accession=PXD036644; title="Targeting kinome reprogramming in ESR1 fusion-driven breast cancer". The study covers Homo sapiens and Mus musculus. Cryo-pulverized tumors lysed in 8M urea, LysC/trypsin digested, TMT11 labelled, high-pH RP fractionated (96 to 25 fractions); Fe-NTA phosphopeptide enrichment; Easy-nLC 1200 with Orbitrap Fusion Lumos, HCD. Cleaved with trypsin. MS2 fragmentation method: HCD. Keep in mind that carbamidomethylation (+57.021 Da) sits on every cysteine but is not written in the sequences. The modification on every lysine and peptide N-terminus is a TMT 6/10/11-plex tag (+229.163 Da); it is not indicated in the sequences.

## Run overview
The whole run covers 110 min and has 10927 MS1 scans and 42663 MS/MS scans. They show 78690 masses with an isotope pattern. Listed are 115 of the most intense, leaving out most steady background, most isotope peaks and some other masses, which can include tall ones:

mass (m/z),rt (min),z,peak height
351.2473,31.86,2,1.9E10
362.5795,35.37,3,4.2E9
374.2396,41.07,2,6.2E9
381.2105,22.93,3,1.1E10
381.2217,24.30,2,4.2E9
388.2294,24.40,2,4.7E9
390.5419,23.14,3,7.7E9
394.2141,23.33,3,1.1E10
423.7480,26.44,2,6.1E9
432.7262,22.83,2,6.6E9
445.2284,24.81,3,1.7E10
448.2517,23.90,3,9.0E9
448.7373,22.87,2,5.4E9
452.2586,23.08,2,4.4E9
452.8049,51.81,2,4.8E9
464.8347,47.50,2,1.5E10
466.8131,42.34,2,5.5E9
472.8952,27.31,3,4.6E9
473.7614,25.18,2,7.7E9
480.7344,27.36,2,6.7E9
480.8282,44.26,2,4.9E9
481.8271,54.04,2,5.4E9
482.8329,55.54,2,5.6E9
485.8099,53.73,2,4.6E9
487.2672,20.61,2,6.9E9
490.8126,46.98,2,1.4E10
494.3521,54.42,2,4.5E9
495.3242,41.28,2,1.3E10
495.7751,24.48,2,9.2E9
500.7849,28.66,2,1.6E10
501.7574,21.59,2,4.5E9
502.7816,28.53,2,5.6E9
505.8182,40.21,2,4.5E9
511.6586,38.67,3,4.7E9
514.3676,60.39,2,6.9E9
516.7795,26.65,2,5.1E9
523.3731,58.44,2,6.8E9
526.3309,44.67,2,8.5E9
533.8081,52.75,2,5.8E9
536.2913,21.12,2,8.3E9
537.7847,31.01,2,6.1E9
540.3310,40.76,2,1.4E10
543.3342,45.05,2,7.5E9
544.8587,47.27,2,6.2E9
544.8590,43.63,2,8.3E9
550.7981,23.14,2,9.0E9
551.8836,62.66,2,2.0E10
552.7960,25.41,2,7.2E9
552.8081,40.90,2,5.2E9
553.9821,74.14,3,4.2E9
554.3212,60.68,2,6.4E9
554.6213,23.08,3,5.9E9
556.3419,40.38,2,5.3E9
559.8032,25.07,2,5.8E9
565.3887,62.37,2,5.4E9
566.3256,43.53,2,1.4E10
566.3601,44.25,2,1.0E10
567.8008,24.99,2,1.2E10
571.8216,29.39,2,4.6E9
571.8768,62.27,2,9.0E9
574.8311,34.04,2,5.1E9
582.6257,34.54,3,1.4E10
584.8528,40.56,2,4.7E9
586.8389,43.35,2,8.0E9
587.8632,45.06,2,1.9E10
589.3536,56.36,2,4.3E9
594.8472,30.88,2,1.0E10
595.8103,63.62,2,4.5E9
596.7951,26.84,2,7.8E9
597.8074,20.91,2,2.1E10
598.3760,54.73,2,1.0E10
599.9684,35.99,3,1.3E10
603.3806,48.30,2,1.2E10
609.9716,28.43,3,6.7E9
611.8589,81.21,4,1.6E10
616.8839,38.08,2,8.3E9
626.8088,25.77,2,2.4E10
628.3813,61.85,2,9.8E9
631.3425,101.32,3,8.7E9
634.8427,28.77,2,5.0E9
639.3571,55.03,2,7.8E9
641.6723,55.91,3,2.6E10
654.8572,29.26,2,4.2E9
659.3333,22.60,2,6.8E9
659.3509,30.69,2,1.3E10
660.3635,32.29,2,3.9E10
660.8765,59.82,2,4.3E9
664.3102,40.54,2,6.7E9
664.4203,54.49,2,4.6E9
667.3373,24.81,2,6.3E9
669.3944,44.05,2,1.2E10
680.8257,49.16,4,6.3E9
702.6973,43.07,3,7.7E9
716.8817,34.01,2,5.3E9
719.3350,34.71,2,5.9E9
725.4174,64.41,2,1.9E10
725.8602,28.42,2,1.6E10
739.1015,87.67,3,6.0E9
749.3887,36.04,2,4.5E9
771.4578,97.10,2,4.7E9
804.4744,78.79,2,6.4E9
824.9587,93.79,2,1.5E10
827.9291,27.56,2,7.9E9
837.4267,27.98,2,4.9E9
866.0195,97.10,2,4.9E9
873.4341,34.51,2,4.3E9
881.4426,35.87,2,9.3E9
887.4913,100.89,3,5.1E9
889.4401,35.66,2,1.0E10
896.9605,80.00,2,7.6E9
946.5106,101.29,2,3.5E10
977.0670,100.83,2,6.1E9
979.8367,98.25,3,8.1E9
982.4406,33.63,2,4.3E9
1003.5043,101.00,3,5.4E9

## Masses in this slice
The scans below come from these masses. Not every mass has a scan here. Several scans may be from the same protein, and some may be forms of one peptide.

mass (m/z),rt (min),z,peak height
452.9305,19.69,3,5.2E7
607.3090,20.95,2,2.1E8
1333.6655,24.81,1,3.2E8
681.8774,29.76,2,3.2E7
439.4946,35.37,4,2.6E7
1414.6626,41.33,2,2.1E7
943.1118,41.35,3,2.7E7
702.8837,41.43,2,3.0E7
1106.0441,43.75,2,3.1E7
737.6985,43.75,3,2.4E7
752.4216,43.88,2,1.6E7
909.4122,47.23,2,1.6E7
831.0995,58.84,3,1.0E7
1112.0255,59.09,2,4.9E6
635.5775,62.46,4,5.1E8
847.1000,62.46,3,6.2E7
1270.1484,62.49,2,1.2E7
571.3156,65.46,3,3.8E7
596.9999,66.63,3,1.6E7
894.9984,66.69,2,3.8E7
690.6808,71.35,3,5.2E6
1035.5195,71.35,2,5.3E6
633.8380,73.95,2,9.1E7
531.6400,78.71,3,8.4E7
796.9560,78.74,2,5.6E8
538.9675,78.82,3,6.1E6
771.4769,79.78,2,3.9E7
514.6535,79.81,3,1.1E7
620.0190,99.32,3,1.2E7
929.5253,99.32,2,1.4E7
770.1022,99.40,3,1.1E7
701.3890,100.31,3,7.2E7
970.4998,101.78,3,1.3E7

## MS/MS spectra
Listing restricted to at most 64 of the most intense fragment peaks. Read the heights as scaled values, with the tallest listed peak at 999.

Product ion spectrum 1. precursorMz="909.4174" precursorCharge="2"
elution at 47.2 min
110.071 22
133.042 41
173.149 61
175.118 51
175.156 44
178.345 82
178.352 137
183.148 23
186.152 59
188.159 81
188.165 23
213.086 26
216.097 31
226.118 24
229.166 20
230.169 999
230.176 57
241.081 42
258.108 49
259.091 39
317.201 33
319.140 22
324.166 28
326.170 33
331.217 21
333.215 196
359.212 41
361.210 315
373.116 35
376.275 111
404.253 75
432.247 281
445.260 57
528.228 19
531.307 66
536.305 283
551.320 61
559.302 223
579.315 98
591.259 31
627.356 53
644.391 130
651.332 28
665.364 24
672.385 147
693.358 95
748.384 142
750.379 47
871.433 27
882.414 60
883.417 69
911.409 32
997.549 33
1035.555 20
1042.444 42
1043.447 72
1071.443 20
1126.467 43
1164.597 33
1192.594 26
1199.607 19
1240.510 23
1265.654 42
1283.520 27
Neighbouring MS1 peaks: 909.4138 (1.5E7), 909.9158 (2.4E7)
Peptide: MAFNGCCPDCK (very likely, 90%)
Source protein: Anaphase-promoting complex subunit 11 (ANAPC11, Q9NYG5)
Labelled peaks:
376.275: y1
536.305: y2
651.332: y3
748.384: y4
361.210: b1
432.247: b2
579.315: b3
693.358: b4
750.379: b5
333.215: a1
404.253: a2
551.320: a3
665.364: a4
319.140: int(FNG)
373.116: int(CPD)
133.042: imm(C(cam))
230.169: intact tag

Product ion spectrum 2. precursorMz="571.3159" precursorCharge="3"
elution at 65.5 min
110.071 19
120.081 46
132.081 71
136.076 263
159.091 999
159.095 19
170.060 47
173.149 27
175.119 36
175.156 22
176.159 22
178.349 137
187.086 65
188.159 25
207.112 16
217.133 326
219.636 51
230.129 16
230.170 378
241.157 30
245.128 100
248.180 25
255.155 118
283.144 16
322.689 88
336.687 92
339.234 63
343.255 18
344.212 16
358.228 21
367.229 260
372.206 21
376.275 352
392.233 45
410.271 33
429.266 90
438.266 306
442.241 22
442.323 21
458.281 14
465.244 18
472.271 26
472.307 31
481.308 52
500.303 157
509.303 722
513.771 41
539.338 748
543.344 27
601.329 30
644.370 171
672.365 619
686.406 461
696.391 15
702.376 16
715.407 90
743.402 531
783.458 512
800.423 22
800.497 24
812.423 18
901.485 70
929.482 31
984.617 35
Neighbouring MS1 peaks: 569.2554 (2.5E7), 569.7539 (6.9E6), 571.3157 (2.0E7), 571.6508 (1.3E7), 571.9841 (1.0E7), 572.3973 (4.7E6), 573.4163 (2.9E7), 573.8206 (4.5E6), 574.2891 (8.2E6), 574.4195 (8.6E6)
Peptide: HAAYAWPFYK (near certain, 99%)
Source protein: Bromodomain-containing protein 4 (Brd4, Q9ESU6, Mus musculus) (or a close relative)
Labelled peaks:
376.275: y1
539.338: y2
686.406: y3
783.458: y4
392.233: y4^2
367.229: b1
438.266: b2
219.636: b2^2
509.303: b3
255.155: b3^2
672.365: b4
336.687: b4^2
743.402: b5
372.206: b5^2
929.482: b6
465.244: b6^2
513.771: b7^2
339.234: a1
410.271: a2
481.308: a3
644.370: a4
715.407: a5
901.485: a6
217.133: int(PF-CO)
245.128: int(PF)
110.071: imm(H)
120.081: imm(F)
136.076: imm(Y)
159.091: imm(W)
230.170: intact tag

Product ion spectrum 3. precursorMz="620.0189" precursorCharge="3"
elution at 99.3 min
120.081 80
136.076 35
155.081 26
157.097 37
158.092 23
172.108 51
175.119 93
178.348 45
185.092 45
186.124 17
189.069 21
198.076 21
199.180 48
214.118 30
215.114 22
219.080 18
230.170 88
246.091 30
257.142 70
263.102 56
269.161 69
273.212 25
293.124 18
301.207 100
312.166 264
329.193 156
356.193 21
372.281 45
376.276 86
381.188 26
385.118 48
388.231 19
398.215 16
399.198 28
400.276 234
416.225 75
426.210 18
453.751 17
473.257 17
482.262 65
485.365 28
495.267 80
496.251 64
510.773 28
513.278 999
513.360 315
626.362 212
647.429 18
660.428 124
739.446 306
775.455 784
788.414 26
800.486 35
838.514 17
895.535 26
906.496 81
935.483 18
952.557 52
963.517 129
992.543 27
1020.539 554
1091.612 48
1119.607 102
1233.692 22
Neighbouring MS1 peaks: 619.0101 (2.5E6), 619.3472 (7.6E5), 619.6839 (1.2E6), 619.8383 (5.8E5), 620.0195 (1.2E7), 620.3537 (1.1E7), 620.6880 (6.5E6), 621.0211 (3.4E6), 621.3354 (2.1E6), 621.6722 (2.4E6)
Peptide: AVIFDMGGVLIPSPGR (near certain, 99%)
Source protein: Acyl-CoA dehydrogenase family member 10 (ACAD10, Q6JQN1)
Labelled peaks:
175.119: y1
329.193: y3
416.225: y4
513.278: y5
257.142: y5^2
626.362: y6
739.446: y7
838.514: y8
895.535: y9
952.557: y10
301.207: b1
400.276: b2
513.360: b3
660.428: b4
775.455: b5
906.496: b6
963.517: b7
1020.539: b8
1119.607: b9
158.092: y1-NH3
215.114: y2-NH3
312.166: y3-NH3
398.215: y4-H2O
399.198: y4-NH3
495.267: y5-H2O
496.251: y5-NH3
273.212: a1
372.281: a2
485.365: a3
992.543: a8
1091.612: a9
155.081: int(PG)
157.097: int(GV)
185.092: int(PS)
189.069: int(MG)
214.118: int(GGV)
246.091: int(MGG)
263.102: int(FD)
120.081: imm(F)
230.170: intact tag

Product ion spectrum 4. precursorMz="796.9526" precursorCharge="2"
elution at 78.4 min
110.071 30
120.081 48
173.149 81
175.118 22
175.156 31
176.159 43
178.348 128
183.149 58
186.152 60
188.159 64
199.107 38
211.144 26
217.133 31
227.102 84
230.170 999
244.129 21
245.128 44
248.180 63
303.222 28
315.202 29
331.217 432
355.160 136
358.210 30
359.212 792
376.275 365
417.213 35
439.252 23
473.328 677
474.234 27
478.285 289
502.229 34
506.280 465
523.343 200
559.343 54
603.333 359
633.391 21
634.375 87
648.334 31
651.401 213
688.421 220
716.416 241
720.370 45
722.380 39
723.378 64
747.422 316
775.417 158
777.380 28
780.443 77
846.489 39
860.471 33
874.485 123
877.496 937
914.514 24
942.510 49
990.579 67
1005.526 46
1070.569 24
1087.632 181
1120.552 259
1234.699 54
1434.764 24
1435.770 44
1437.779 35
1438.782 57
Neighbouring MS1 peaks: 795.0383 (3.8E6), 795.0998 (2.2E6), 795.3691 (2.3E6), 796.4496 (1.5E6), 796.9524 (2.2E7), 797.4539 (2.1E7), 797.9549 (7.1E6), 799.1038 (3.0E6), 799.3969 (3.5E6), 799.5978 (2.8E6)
Peptide: EFPIPEQFK (near certain, 99%)
Source protein: Adenylyl cyclase-associated protein 2 (CAP2, P40123)
Labelled peaks:
376.275: y1
523.343: y2
651.401: y3
780.443: y4
877.496: y5
439.252: y5^2
990.579: y6
1087.632: y7
1234.699: y8
359.212: b1
506.280: b2
603.333: b3
716.416: b4
942.510: b6
1070.569: b7
633.391: y3-H2O
634.375: y3-NH3
860.471: y5-NH3
331.217: a1
478.285: a2
688.421: a4
914.514: a6
183.149: int(PI-CO)
199.107: int(PE-CO)
211.144: int(PI)
217.133: int(FP-CO)
227.102: int(PE)
245.128: int(FP)
355.160: int(PEQ)
358.210: int(FPI)
502.229: int(PEQF)
120.081: imm(F)
230.170: intact tag

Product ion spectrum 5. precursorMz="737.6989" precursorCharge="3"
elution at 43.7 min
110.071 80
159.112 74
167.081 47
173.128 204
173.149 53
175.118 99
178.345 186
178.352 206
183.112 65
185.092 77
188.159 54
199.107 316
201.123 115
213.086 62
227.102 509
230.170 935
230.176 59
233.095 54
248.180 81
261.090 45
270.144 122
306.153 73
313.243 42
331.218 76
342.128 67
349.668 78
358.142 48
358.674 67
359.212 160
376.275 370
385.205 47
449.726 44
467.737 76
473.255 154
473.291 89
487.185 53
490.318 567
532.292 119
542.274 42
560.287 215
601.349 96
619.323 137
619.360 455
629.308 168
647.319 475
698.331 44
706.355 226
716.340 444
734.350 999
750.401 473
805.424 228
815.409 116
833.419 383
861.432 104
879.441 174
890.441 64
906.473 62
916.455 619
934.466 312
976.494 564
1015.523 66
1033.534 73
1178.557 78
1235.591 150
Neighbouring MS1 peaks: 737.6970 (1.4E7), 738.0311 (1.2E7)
Peptide: ENSSSVTVSDPEMENK (near certain, 99%)
Source protein: UBAP1-MVB12-associated (UMA)-domain containing protein 1 (UMAD1, C9J7I0)
Labelled peaks:
376.275: y1
490.318: y2
619.360: y3
750.401: y4
879.441: y5
976.494: y6
1178.557: y8
359.212: b1
473.255: b2
560.287: b3
647.319: b4
734.350: b5
833.419: b6
934.466: b7
1033.534: b8
1235.591: b10
473.291: y2-NH3
601.349: y3-H2O
861.432: y5-H2O
542.274: b3-H2O
629.308: b4-H2O
716.340: b5-H2O
815.409: b6-H2O
916.455: b7-H2O
1015.523: b8-H2O
331.218: a1
532.292: a3
619.323: a4
706.355: a5
805.424: a6
906.473: a7
173.128: int(VT-CO)
183.112: int(VT-H2O)
185.092: int(DP-CO)
199.107: int(PE-CO)
201.123: int(VT)
213.086: int(DP)
227.102: int(PE)
233.095: int(EM-CO)
261.090: int(EM)
342.128: int(DPE)
358.142: int(PEM)
487.185: int(PEME)
230.170: intact tag

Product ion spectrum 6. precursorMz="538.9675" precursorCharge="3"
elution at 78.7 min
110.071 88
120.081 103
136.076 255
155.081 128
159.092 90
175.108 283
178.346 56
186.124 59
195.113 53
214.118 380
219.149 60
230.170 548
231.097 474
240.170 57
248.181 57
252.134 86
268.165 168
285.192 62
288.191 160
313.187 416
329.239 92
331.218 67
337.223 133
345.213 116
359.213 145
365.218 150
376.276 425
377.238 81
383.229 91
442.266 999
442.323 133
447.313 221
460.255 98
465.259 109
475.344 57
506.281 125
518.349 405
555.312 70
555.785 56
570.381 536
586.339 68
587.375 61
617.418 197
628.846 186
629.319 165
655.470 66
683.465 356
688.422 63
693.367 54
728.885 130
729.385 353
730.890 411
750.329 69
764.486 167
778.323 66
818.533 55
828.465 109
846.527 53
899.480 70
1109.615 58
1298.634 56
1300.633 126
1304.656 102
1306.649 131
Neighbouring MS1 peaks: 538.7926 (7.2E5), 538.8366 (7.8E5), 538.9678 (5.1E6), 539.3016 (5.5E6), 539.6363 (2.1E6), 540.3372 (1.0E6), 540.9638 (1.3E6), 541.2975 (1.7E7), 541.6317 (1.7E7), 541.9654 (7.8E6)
Peptide: EFPIPEQFK + a sodium ion in place of a proton (+21.982 Da) (site open) (long shot, 30%)
Source protein: Adenylyl cyclase-associated protein 2 (CAP2, P40123), if the peptide is right
Labelled peaks:
376.276: y1
899.480: y5
1109.615: y7
555.312: y7^2
628.846: y8^2
359.213: b1
506.281: b2
331.218: a1
120.081: imm(F)
230.170: intact tag

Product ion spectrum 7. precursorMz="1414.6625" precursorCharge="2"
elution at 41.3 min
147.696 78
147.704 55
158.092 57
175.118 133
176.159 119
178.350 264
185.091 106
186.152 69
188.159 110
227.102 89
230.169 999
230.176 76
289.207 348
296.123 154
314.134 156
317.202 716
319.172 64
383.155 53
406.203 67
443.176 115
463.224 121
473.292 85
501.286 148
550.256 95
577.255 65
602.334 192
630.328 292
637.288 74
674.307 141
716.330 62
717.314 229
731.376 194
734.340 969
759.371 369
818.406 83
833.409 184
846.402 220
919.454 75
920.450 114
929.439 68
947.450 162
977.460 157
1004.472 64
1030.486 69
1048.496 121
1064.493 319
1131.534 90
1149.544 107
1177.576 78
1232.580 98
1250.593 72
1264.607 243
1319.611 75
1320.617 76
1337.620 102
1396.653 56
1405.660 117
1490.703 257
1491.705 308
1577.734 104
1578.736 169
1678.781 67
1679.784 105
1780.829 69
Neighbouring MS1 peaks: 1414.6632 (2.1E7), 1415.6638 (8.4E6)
Peptide: SPSEESTTTTSPESISGSVPSSGSSGR as its M+1 isotope (near certain, 99%)
Source protein: UV excision repair protein RAD23 homolog A (Rad23a, P54726, Mus musculus)
Labelled peaks:
175.118: y1
319.172: y3
406.203: y4
463.224: y5
550.256: y6
637.288: y7
734.340: y8
833.409: y9
977.460: y11
1064.493: y12
1177.576: y13
1264.607: y14
1490.703: y16
1577.734: y17
1678.781: y18
317.202: b1
501.286: b3
630.328: b4
759.371: b5
846.402: b6
947.450: b7
1048.496: b8
1149.544: b9
1250.593: b10
1337.620: b11
158.092: y1-NH3
716.330: y8-H2O
717.314: y8-NH3
929.439: b7-H2O
1030.486: b8-H2O
1131.534: b9-H2O
1232.580: b10-H2O
1319.611: b11-H2O
289.207: a1
473.292: a3
602.334: a4
731.376: a5
818.406: a6
919.454: a7
1405.660: p-NH3^2
185.091: int(PS)
227.102: int(PE)
296.123: int(PSE-H2O)
314.134: int(PSE)
443.176: int(PSEE)
230.169: intact tag
920.450: a7 M+1
1320.617: b11-H2O M+1
1491.705: y16 M+1
1578.736: y17 M+1
1679.784: y18 M+1

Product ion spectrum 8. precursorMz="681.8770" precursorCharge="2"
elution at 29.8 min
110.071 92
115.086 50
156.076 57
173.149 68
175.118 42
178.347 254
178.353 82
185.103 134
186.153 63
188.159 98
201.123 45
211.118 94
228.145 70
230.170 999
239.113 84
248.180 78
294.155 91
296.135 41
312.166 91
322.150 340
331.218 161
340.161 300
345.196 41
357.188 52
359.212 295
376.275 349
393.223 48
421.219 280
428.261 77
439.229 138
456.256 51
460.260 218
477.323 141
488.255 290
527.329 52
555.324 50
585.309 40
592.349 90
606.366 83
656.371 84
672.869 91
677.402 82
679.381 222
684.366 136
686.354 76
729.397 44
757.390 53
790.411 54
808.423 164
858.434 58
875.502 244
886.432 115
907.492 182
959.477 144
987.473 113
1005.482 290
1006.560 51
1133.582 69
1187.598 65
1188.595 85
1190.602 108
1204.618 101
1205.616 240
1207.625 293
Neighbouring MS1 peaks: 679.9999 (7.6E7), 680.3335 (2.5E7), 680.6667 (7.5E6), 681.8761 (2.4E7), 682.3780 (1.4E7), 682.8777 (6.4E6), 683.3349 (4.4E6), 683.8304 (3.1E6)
Peptide: EEPTAETK (near certain, 99%)
Source protein: tRNA (adenine(58)-N(1))-methyltransferase non-catalytic subunit TRM6 (TRMT6, Q9UJA5)
Labelled peaks:
376.275: y1
477.323: y2
606.366: y3
677.402: y4
875.502: y6
359.212: b1
488.255: b2
585.309: b3
686.354: b4
757.390: b5
886.432: b6
987.473: b7
331.218: a1
460.260: a2
729.397: a5
858.434: a6
672.869: p-H2O^2
230.170: intact tag

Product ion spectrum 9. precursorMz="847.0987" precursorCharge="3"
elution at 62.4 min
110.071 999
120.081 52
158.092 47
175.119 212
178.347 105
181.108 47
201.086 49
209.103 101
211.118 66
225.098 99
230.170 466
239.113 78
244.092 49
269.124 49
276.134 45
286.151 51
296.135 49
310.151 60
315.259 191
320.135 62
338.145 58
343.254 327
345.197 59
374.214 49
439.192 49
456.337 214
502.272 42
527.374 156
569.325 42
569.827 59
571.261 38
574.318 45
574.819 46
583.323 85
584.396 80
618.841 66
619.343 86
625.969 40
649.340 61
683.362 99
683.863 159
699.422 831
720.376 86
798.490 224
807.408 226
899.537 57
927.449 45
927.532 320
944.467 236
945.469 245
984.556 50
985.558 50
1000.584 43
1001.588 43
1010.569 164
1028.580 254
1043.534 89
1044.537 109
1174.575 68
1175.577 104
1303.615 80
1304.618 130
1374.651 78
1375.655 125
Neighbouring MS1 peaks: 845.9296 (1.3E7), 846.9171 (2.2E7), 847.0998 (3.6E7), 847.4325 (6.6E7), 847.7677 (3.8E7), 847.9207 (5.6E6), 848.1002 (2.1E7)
Peptide: ILAGDVETHAEMVHSAFQAQR (near certain, 99%)
Source protein: Adenylyl cyclase-associated protein 2 (CAP2, P40123)
Labelled peaks:
175.119: y1
374.214: y3
502.272: y4
649.340: y5
720.376: y6
807.408: y7
944.467: y8
1043.534: y9
1174.575: y10
1303.615: y11
1374.651: y12
343.254: b1
456.337: b2
527.374: b3
584.396: b4
699.422: b5
798.490: b6
927.532: b7
1028.580: b8
583.323: b9^2
618.841: b10^2
683.362: b11^2
158.092: y1-NH3
286.151: y2-NH3
927.449: y8-NH3
1010.569: b8-H2O
574.318: b9-H2O^2
315.259: a1
899.537: a7
1000.584: a8
181.108: int(HA-CO)
201.086: int(AE)
209.103: int(HA)
211.118: int(TH-CO)
225.098: int(HS)
239.113: int(TH)
244.092: int(AGD)
276.134: int(FQ)
296.135: int(HSA)
310.151: int(THA)
320.135: int(HAE-H2O)
338.145: int(HAE)
439.192: int(ETHA)
110.071: imm(H)
120.081: imm(F)
230.170: intact tag
574.819: b9-H2O^2 M+1
619.343: b10^2 M+1
683.863: b11^2 M+1
945.469: y8 M+1
1001.588: a8 M+1
1044.537: y9 M+1
1375.655: y12 M+1

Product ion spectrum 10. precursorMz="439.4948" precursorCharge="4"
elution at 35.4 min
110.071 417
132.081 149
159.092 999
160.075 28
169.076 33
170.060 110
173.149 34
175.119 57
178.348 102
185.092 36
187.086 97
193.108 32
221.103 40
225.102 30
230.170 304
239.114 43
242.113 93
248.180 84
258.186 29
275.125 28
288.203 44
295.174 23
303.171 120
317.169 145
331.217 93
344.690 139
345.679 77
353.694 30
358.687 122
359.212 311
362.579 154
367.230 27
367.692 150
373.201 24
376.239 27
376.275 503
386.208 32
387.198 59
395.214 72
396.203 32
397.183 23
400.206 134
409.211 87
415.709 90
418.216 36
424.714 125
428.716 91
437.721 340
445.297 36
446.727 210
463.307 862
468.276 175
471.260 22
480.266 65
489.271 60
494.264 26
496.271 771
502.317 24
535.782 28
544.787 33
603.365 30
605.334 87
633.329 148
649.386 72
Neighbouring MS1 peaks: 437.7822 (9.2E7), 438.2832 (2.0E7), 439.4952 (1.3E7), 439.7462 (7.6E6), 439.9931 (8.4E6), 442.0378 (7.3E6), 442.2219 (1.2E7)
Peptide: EHHTTGLTWSK (near certain, 99%)
Source protein: Adenylyl cyclase-associated protein 2 (CAP2, P40123)
Labelled peaks:
376.275: y1
463.307: y2
649.386: y3
359.212: b1
496.271: b2
633.329: b3
317.169: b3^2
367.692: b4^2
418.216: b5^2
446.727: b6^2
445.297: y2-H2O
358.687: b4-H2O^2
409.211: b5-H2O^2
437.721: b6-H2O^2
494.264: b7-H2O^2
544.787: b8-H2O^2
331.217: a1
468.276: a2
605.334: a3
221.103: int(HT-H2O)
239.114: int(HT)
275.125: int(HH)
397.183: int(HTTG)
110.071: imm(H)
159.092: imm(W)
230.170: intact tag

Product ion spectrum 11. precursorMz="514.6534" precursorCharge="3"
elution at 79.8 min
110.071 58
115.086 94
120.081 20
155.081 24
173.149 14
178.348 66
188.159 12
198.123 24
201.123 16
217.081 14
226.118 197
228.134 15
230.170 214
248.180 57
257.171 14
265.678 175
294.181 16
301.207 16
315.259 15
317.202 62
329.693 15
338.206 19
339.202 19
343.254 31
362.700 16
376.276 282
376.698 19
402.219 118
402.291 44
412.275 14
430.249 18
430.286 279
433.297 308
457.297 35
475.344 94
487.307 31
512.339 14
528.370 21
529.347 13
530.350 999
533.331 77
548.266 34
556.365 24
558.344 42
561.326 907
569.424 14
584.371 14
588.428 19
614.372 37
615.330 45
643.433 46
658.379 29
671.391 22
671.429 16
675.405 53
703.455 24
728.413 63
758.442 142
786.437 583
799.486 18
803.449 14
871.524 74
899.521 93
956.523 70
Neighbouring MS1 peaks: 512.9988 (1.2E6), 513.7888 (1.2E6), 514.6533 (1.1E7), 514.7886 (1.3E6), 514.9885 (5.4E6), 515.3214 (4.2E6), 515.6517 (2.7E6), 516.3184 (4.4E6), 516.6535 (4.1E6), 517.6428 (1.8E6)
Peptide: SLMPQIIPGK (near certain, 99%)
Source protein: Protein O-mannosyl-transferase TMTC3 (Tmtc3, Q8BRH0, Mus musculus)
Labelled peaks:
376.276: y1
433.297: y2
530.350: y3
265.678: y3^2
643.433: y4
317.202: b1
430.286: b2
561.326: b3
658.379: b4
786.437: b5
899.521: b6
512.339: y3-H2O
412.275: b2-H2O
402.291: a2
533.331: a3
758.442: a5
871.524: a6
155.081: int(PG)
198.123: int(PQ-CO)
226.118: int(PQ)
339.202: int(PQI)
230.170: intact tag

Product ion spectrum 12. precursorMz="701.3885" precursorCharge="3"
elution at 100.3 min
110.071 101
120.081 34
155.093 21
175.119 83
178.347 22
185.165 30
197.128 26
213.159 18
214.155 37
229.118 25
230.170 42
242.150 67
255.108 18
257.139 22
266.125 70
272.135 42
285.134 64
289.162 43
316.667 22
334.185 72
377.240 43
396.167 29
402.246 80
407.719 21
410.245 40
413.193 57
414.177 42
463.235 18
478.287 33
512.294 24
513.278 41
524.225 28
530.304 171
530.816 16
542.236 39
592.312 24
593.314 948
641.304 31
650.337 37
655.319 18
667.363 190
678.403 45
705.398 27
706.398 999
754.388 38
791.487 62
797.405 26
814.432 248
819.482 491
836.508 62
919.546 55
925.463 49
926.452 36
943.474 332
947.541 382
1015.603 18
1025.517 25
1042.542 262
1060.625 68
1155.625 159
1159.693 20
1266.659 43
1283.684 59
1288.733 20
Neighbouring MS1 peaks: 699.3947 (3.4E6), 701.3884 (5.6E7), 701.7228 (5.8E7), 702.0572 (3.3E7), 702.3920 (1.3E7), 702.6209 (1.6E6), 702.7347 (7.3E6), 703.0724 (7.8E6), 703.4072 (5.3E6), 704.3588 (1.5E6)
Peptide: FTDLLQLVEFHQLNR (near certain, 99%)
Source protein: Growth factor receptor-bound protein 7 (GRB7, Q14451)
Labelled peaks:
175.119: y1
289.162: y2
402.246: y3
530.304: y4
667.363: y5
334.185: y5^2
814.432: y6
407.719: y6^2
943.474: y7
1042.542: y8
1155.625: y9
1283.684: y10
377.240: b1
478.287: b2
593.314: b3
706.398: b4
819.482: b5
947.541: b6
1060.625: b7
1159.693: b8
1288.733: b9
272.135: y2-NH3
512.294: y4-H2O
513.278: y4-NH3
257.139: y4-NH3^2
650.337: y5-NH3
797.405: y6-NH3
925.463: y7-H2O
926.452: y7-NH3
463.235: y7-H2O^2
1025.517: y8-NH3
1266.659: y10-NH3
678.403: a4
791.487: a5
919.546: a6
185.165: int(LV-CO)
213.159: int(LV)
214.155: int(LQ-CO)
229.118: int(DL)
242.150: int(LQ)
266.125: int(HQ)
285.134: int(FH)
396.167: int(EFH-H2O)
413.193: int(FHQ)
414.177: int(EFH)
542.236: int(EFHQ)
110.071: imm(H)
120.081: imm(F)
230.170: intact tag

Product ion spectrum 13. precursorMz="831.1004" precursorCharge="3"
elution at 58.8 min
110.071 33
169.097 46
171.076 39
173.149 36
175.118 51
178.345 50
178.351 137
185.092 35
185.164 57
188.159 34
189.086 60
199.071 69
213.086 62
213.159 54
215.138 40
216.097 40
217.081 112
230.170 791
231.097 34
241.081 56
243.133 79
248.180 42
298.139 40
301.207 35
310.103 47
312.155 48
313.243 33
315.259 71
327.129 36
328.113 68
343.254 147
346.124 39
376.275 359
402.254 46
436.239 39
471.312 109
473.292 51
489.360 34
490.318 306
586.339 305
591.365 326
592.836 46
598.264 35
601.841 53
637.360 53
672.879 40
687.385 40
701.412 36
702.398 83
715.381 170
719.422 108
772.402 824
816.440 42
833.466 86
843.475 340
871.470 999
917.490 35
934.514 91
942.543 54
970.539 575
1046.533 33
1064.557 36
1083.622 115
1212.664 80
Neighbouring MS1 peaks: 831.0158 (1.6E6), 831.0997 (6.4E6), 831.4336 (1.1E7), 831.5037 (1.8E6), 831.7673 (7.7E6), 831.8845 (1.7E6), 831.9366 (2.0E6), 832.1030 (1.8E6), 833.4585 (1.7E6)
Peptide: IQDEGVVLESEETNQTNK (near certain, 99%)
Source protein: G patch domain-containing protein 2 (GPATCH2, Q9NW75)
Labelled peaks:
376.275: y1
490.318: y2
591.365: y3
719.422: y4
833.466: y5
934.514: y6
343.254: b1
471.312: b2
586.339: b3
715.381: b4
772.402: b5
871.470: b6
970.539: b7
1083.622: b8
1212.664: b9
473.292: y2-NH3
701.412: y4-H2O
702.398: y4-NH3
816.440: y5-NH3
917.490: y6-NH3
1046.533: y7-NH3
315.259: a1
687.385: a4
843.475: a6
942.543: a7
185.164: int(VL-CO)
189.086: int(ES-CO)
199.071: int(ES-H2O)
213.086: int(ET-H2O)
213.159: int(VL)
215.138: int(LE-CO)
216.097: int(TN)
217.081: int(ES)
231.097: int(ET)
243.133: int(LE)
328.113: int(ESE-H2O)
346.124: int(ESE)
230.170: intact tag

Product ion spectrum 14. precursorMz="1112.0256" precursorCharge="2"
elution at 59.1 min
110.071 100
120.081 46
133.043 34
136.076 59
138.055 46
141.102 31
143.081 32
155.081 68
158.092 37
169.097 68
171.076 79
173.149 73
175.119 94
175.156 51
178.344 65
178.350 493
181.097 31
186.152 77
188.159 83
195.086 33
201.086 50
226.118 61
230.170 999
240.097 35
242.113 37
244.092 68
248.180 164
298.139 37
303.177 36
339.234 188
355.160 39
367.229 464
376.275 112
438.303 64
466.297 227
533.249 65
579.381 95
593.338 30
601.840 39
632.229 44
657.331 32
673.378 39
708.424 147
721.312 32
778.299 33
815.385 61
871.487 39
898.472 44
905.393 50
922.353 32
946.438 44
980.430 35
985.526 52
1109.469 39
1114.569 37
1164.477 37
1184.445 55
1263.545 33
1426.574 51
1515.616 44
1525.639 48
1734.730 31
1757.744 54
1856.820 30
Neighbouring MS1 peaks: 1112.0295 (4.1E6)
Peptide: HVLEYNEERDDFDLEA (near certain, 99%)
Source protein: U3 small nucleolar ribonucleoprotein protein IMP3 (IMP3, Q9NV31)
Labelled peaks:
980.430: y8
1109.469: y9
1515.616: y12
1757.744: y14
1856.820: y15
367.229: b1
466.297: b2
579.381: b3
708.424: b4
871.487: b5
985.526: b6
1114.569: b7
815.385: b11^2
946.438: b13^2
201.086: y2-H2O
339.234: a1
438.303: a2
110.071: imm(H)
120.081: imm(F)
136.076: imm(Y)
230.170: intact tag

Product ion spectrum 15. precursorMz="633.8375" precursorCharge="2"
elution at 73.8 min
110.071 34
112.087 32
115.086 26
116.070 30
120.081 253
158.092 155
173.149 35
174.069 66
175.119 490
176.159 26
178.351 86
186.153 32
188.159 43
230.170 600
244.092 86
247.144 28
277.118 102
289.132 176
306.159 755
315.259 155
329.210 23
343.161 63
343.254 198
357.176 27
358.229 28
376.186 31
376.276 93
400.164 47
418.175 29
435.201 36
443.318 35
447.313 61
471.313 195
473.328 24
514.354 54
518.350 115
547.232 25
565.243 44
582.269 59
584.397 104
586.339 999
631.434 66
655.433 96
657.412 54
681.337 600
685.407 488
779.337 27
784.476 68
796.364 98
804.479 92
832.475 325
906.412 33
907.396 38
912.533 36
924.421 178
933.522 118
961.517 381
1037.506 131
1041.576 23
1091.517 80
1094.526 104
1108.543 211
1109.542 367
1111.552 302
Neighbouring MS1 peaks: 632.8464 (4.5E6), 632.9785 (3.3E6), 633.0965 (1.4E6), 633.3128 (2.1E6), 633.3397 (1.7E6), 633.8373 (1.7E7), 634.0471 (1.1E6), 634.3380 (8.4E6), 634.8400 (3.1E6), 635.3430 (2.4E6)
Peptide: LQDVFEMR (near certain, 99%)
Source protein: Bromodomain-containing protein 4 (Brd4, Q9ESU6, Mus musculus) (or a close relative)
Labelled peaks:
175.119: y1
306.159: y2
435.201: y3
582.269: y4
681.337: y5
796.364: y6
924.421: y7
343.254: b1
471.313: b2
586.339: b3
685.407: b4
832.475: b5
961.517: b6
158.092: y1-NH3
289.132: y2-NH3
418.175: y3-NH3
565.243: y4-NH3
779.337: y6-NH3
906.412: y7-H2O
907.396: y7-NH3
315.259: a1
443.318: a2
657.412: a4
804.479: a5
933.522: a6
244.092: int(QD)
247.144: int(VF)
277.118: int(FE)
343.161: int(QDV)
376.186: int(VFE)
112.087: imm(R-NH3)
120.081: imm(F)
230.170: intact tag

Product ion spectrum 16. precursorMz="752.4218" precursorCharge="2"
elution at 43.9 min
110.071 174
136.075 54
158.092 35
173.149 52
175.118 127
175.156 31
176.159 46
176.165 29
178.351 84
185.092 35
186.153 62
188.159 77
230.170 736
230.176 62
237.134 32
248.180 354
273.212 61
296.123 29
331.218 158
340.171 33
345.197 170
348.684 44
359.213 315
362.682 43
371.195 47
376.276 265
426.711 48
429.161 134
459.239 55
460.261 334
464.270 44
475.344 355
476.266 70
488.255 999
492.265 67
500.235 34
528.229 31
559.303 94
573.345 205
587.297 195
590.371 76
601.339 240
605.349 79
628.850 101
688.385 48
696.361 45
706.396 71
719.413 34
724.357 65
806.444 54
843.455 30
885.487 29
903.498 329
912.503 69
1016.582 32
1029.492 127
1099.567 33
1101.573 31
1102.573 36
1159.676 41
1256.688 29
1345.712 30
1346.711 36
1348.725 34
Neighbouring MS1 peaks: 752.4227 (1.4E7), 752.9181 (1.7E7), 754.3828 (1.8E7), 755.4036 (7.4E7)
Peptide: EEIPSEDVK (very likely, 90%)
Source protein: Protein O-mannosyl-transferase TMTC3 (Tmtc3, Q8BRH0, Mus musculus)
Labelled peaks:
376.276: y1
475.344: y2
590.371: y3
719.413: y4
806.444: y5
903.498: y6
1016.582: y7
359.213: b1
488.255: b2
601.339: b3
1029.492: b7
885.487: y6-H2O
331.218: a1
460.261: a2
573.345: a3
185.092: int(PS)
429.161: int(PSED)
528.229: int(PSEDV)
230.170: intact tag

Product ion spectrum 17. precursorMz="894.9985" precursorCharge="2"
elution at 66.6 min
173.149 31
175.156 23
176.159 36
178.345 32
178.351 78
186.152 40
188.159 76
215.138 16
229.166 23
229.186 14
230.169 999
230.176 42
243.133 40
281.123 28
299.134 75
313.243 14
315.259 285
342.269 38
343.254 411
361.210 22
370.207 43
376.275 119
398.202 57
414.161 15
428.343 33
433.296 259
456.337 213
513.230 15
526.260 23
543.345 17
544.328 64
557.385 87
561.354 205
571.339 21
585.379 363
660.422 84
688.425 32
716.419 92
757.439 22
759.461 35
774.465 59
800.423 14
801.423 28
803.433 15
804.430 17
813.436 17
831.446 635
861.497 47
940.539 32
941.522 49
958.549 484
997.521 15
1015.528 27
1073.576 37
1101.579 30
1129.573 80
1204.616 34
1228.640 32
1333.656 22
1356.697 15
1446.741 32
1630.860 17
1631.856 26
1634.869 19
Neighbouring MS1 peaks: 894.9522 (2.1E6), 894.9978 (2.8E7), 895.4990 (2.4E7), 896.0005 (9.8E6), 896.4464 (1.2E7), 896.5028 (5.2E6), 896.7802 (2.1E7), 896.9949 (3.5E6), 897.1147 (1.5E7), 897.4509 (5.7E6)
Peptide: ILEMDPSNVQGK (near certain, 99%)
Source protein: Protein O-mannosyl-transferase TMTC3 (Tmtc3, Q8BRH0, Mus musculus)
Labelled peaks:
376.275: y1
433.296: y2
561.354: y3
660.422: y4
774.465: y5
861.497: y6
958.549: y7
1073.576: y8
1204.616: y9
1333.656: y10
1446.741: y11
343.254: b1
456.337: b2
585.379: b3
716.419: b4
831.446: b5
1015.528: b7
1129.573: b8
1228.640: b9
1356.697: b10
543.345: y3-H2O
544.328: y3-NH3
757.439: y5-NH3
940.539: y7-H2O
941.522: y7-NH3
813.436: b5-H2O
997.521: b7-H2O
315.259: a1
428.343: a2
557.385: a3
688.425: a4
1101.579: a8
215.138: int(LE-CO)
243.133: int(LE)
281.123: int(PSN-H2O)
299.134: int(PSN)
398.202: int(PSNV)
414.161: int(DPSN)
526.260: int(PSNVQ)
230.169: intact tag

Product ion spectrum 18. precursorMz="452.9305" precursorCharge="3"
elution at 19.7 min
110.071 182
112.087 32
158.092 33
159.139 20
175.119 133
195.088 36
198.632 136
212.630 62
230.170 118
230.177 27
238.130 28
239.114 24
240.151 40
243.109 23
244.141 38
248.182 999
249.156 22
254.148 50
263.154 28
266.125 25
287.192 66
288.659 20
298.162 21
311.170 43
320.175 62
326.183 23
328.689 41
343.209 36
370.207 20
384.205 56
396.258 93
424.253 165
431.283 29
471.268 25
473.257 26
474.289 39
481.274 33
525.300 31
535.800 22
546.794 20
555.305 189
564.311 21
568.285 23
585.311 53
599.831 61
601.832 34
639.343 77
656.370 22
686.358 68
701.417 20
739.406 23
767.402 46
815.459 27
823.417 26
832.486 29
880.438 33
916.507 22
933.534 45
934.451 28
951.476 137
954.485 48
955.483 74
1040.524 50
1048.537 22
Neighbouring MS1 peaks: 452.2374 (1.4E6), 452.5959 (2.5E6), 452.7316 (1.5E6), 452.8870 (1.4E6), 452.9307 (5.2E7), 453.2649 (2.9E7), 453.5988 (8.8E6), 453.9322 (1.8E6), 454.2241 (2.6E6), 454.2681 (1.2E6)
Peptide: GHTGRDQK (likely, 75%)
Source protein: Bromodomain-containing protein 4 (Brd4, Q9ESU6, Mus musculus), if the peptide is right
Labelled peaks:
832.486: y5
933.534: y6
535.800: y7^2
287.192: b1
424.253: b2
212.630: b2^2
525.300: b3
263.154: b3^2
815.459: y5-NH3
916.507: y6-NH3
254.148: b3-H2O^2
564.311: b4-H2O
396.258: a2
110.071: imm(H)
112.087: imm(R-NH3)
230.170: intact tag

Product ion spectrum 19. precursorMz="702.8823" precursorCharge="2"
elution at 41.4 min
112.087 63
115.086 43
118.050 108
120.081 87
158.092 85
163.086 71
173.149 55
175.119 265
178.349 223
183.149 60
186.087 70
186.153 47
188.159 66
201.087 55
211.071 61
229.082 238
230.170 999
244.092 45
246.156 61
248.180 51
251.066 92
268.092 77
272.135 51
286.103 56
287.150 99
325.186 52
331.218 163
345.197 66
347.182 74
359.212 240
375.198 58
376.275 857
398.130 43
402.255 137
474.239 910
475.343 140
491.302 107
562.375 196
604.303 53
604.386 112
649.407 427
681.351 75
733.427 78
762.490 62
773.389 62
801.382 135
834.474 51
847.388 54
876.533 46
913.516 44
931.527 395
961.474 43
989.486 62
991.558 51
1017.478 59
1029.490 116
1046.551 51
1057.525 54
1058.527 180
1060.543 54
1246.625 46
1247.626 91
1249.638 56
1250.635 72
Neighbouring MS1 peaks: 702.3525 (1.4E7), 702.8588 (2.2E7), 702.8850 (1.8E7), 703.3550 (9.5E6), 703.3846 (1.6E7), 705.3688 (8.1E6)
Peptide: EDPTELDK (near certain, 99%)
Source protein: G patch domain-containing protein 2 (GPATCH2, Q9NW75)
Labelled peaks:
376.275: y1
491.302: y2
604.386: y3
733.427: y4
834.474: y5
931.527: y6
1046.551: y7
359.212: b1
474.239: b2
801.382: b5
1029.490: b7
913.516: y6-H2O
331.218: a1
773.389: a5
230.170: intact tag

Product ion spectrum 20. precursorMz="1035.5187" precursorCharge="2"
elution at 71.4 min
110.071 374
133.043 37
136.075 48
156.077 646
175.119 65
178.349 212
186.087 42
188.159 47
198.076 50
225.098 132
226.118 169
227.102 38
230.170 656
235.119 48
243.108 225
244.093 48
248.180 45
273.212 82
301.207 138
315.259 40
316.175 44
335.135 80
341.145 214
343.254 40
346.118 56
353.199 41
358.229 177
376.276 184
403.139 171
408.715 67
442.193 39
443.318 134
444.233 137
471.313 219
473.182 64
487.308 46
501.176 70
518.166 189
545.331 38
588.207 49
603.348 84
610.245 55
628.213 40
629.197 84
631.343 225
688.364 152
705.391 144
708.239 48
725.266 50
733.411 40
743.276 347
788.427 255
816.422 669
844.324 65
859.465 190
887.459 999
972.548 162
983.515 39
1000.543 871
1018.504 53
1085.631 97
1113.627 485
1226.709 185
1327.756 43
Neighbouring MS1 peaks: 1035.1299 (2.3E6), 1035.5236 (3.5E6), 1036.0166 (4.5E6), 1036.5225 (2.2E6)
Peptide: AGLCGQALLLTPQDCSH (near certain, 99%)
Source protein: Actin maturation protease (ACTMAP, Q5BKX5)
Labelled peaks:
156.077: y1
243.108: y2
403.139: y3
518.166: y4
743.276: y6
844.324: y7
301.207: b1
358.229: b2
471.313: b3
631.343: b4
688.364: b5
816.422: b6
887.459: b7
1000.543: b8
1113.627: b9
1226.709: b10
1327.756: b11
225.098: y2-H2O
628.213: y5-H2O
629.197: y5-NH3
725.266: y6-H2O
983.515: b8-NH3
273.212: a1
443.318: a3
603.348: a4
788.427: a6
859.465: a7
972.548: a8
1085.631: a9
186.087: int(GQ)
226.118: int(PQ)
244.093: int(QD)
341.145: int(PQD)
346.118: int(CGQ)
442.193: int(TPQD)
501.176: int(PQDC)
588.207: int(PQDCS)
110.071: imm(H)
133.043: imm(C(cam))
230.170: intact tag

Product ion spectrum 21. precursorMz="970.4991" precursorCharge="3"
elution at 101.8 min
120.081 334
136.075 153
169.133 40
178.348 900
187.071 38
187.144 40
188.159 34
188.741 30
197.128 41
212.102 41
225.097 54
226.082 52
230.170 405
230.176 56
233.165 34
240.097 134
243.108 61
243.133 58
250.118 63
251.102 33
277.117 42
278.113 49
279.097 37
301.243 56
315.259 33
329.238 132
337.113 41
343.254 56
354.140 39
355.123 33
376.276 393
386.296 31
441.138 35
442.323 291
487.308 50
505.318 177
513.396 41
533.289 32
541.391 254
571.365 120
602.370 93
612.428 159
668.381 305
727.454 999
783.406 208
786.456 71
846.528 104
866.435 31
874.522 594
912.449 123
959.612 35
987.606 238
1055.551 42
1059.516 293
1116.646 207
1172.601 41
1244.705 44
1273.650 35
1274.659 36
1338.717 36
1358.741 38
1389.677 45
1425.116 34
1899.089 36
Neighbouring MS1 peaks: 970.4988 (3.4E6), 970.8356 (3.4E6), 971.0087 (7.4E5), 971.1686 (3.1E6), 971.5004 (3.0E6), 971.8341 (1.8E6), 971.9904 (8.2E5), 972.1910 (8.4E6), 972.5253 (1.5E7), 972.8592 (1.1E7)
Peptide: VLVADFLEQNYDTIFEDYEK (near certain, 99%)
Source protein: Calcium-binding protein 39-like (CAB39L, Q9H9S4)
Labelled peaks:
376.276: y1
505.318: y2
668.381: y3
783.406: y4
912.449: y5
1059.516: y6
1172.601: y7
1273.650: y8
329.238: b1
442.323: b2
541.391: b3
612.428: b4
727.454: b5
874.522: b6
987.606: b7
1116.646: b8
1244.705: b9
1358.741: b10
487.308: y2-H2O
301.243: a1
513.396: a3
846.528: a6
959.612: a7
187.071: int(AD)
243.108: int(QN)
243.133: int(LE)
250.118: int(NY-CO)
251.102: int(YD-CO)
277.117: int(FE)
278.113: int(NY)
279.097: int(YD)
120.081: imm(F)
136.075: imm(Y)
230.170: intact tag
1274.659: y8 M+1

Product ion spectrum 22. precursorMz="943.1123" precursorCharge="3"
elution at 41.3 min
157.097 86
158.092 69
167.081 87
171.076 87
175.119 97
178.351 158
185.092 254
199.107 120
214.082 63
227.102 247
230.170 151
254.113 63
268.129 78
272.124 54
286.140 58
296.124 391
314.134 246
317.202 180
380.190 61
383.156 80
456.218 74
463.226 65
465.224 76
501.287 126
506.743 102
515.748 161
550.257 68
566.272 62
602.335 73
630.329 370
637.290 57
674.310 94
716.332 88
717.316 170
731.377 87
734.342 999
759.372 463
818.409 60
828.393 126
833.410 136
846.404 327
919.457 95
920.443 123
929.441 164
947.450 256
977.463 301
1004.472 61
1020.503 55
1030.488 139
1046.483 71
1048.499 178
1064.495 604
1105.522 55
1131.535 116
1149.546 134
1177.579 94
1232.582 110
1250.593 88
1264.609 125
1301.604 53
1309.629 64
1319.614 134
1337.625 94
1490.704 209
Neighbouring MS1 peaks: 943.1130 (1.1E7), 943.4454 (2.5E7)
Peptide: SPSEESTTTTSPESISGSVPSSGSSGR (near certain, 99%)
Source protein: UV excision repair protein RAD23 homolog A (Rad23a, P54726, Mus musculus)
Labelled peaks:
175.119: y1
463.226: y5
550.257: y6
637.290: y7
734.342: y8
833.410: y9
920.443: y10
977.463: y11
1064.495: y12
1177.579: y13
1264.609: y14
1490.704: y16
317.202: b1
501.287: b3
630.329: b4
759.372: b5
846.404: b6
947.450: b7
1048.499: b8
1149.546: b9
1250.593: b10
1337.625: b11
158.092: y1-NH3
716.332: y8-H2O
717.316: y8-NH3
1046.483: y12-H2O
828.393: b6-H2O
929.441: b7-H2O
1030.488: b8-H2O
1131.535: b9-H2O
1232.582: b10-H2O
1319.614: b11-H2O
602.335: a4
731.377: a5
818.409: a6
919.457: a7
1020.503: a8
1309.629: a11
157.097: int(PS-CO)
167.081: int(PS-H2O)
185.092: int(PS)
199.107: int(PE-CO)
227.102: int(PE)
254.113: int(PSS-H2O)
268.129: int(TSP-H2O)
272.124: int(PSS)
286.140: int(TSP)
296.124: int(PSE-H2O)
314.134: int(PSE)
230.170: intact tag

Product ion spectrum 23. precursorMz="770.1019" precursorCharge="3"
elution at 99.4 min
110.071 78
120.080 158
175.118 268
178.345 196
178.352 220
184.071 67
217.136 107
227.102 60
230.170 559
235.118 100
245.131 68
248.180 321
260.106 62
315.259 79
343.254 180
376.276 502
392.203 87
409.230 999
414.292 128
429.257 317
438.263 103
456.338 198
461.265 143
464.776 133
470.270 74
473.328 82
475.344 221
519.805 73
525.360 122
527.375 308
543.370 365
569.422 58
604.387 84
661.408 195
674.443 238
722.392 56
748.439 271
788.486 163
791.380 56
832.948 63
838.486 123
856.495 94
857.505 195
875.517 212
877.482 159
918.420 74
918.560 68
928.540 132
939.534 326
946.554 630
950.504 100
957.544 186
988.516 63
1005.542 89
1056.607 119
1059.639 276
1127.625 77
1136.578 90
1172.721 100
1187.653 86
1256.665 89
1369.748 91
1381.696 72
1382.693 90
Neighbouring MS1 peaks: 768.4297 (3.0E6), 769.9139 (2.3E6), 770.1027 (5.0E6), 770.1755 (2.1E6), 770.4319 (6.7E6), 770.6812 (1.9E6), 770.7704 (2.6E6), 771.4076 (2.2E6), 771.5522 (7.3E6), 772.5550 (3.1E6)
Peptide: LALFNSAILMQESGEVK (near certain, 99%)
Source protein: Protein O-mannosyl-transferase TMTC3 (Tmtc3, Q8BRH0, Mus musculus)
Labelled peaks:
376.276: y1
475.344: y2
604.387: y3
661.408: y4
748.439: y5
877.482: y6
1005.542: y7
1136.578: y8
343.254: b1
414.292: b2
527.375: b3
674.443: b4
788.486: b5
875.517: b6
946.554: b7
1059.639: b8
1172.721: b9
988.516: y7-NH3
857.505: b6-H2O
928.540: b7-H2O
315.259: a1
918.560: a7
217.136: int(LM-CO)
245.131: int(LM)
260.106: int(MQ)
120.080: imm(F)
230.170: intact tag

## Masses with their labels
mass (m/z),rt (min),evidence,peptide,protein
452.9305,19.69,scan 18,GHTGRDQK (uncertain),"Brd4, if the peptide is right"
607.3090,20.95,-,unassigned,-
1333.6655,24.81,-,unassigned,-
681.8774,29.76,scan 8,EEPTAETK,TRMT6
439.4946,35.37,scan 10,EHHTTGLTWSK,CAP2
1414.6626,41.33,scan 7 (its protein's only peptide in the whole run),SPSEESTTTTSPESISGSVPSSGSSGR as its M+1 isotope,Rad23a (rests on one peptide)
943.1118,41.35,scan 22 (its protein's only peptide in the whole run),SPSEESTTTTSPESISGSVPSSGSSGR,Rad23a (rests on one peptide)
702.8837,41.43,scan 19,EDPTELDK,GPATCH2
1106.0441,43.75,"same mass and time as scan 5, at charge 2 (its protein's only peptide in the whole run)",ENSSSVTVSDPEMENK,UMAD1 (rests on one peptide)
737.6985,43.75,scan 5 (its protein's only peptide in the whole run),ENSSSVTVSDPEMENK,UMAD1 (rests on one peptide)
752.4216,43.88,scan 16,EEIPSEDVK,Tmtc3
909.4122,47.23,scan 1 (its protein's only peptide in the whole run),MAFNGCCPDCK,ANAPC11 (rests on one peptide)
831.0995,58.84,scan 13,IQDEGVVLESEETNQTNK,GPATCH2
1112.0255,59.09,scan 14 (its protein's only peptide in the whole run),HVLEYNEERDDFDLEA,IMP3 (rests on one peptide)
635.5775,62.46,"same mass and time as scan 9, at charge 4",ILAGDVETHAEMVHSAFQAQR,CAP2
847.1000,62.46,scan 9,ILAGDVETHAEMVHSAFQAQR,CAP2
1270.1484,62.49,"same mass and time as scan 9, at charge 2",ILAGDVETHAEMVHSAFQAQR,CAP2
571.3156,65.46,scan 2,HAAYAWPFYK,Brd4 (or a close relative)
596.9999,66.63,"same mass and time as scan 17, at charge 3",ILEMDPSNVQGK,Tmtc3
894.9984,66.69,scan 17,ILEMDPSNVQGK,Tmtc3
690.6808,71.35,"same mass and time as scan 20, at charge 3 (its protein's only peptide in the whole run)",AGLCGQALLLTPQDCSH,ACTMAP (rests on one peptide)
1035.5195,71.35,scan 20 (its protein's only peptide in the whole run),AGLCGQALLLTPQDCSH,ACTMAP (rests on one peptide)
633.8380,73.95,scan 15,LQDVFEMR,Brd4 (or a close relative)
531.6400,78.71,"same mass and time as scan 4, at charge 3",EFPIPEQFK,CAP2
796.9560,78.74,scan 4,EFPIPEQFK,CAP2
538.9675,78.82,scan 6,EFPIPEQFK with a sodium ion in place of a proton (+21.982 Da); the site is not settled (only a guess),"CAP2, if the peptide is right"
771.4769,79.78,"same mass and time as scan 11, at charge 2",SLMPQIIPGK,Tmtc3
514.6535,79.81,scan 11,SLMPQIIPGK,Tmtc3
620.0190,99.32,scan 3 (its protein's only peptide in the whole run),AVIFDMGGVLIPSPGR,ACAD10 (rests on one peptide)
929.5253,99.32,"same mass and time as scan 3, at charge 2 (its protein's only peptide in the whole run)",AVIFDMGGVLIPSPGR,ACAD10 (rests on one peptide)
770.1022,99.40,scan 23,LALFNSAILMQESGEVK,Tmtc3
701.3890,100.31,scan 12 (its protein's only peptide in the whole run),FTDLLQLVEFHQLNR,GRB7 (rests on one peptide)
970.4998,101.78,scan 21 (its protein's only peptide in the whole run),VLVADFLEQNYDTIFEDYEK,CAB39L (rests on one peptide)

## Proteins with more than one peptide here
- Scans 2 and 15: 2 peptides of Bromodomain-containing protein 4 (Brd4, Q9ESU6, Mus musculus). These scans cover residues 370-379 and 447-454 of its 1400 residues. Each could also come from a close relative. Scan 18 may belong here too.
- Scans 4, 9 and 10: 3 peptides of Adenylyl cyclase-associated protein 2 (CAP2, P40123). These scans cover residues 66-86, 201-211 and 452-460 of its 477 residues. Scan 6 may belong here too.
- Scans 11, 16, 17 and 23: 4 peptides of Protein O-mannosyl-transferase TMTC3 (Tmtc3, Q8BRH0, Mus musculus). These scans cover residues 513-522, 637-653, 768-779 and 846-854 of its 920 residues.
- Scans 13 and 19: 2 peptides of G patch domain-containing protein 2 (GPATCH2, Q9NW75). These scans cover residues 223-240 and 308-315 of its 528 residues.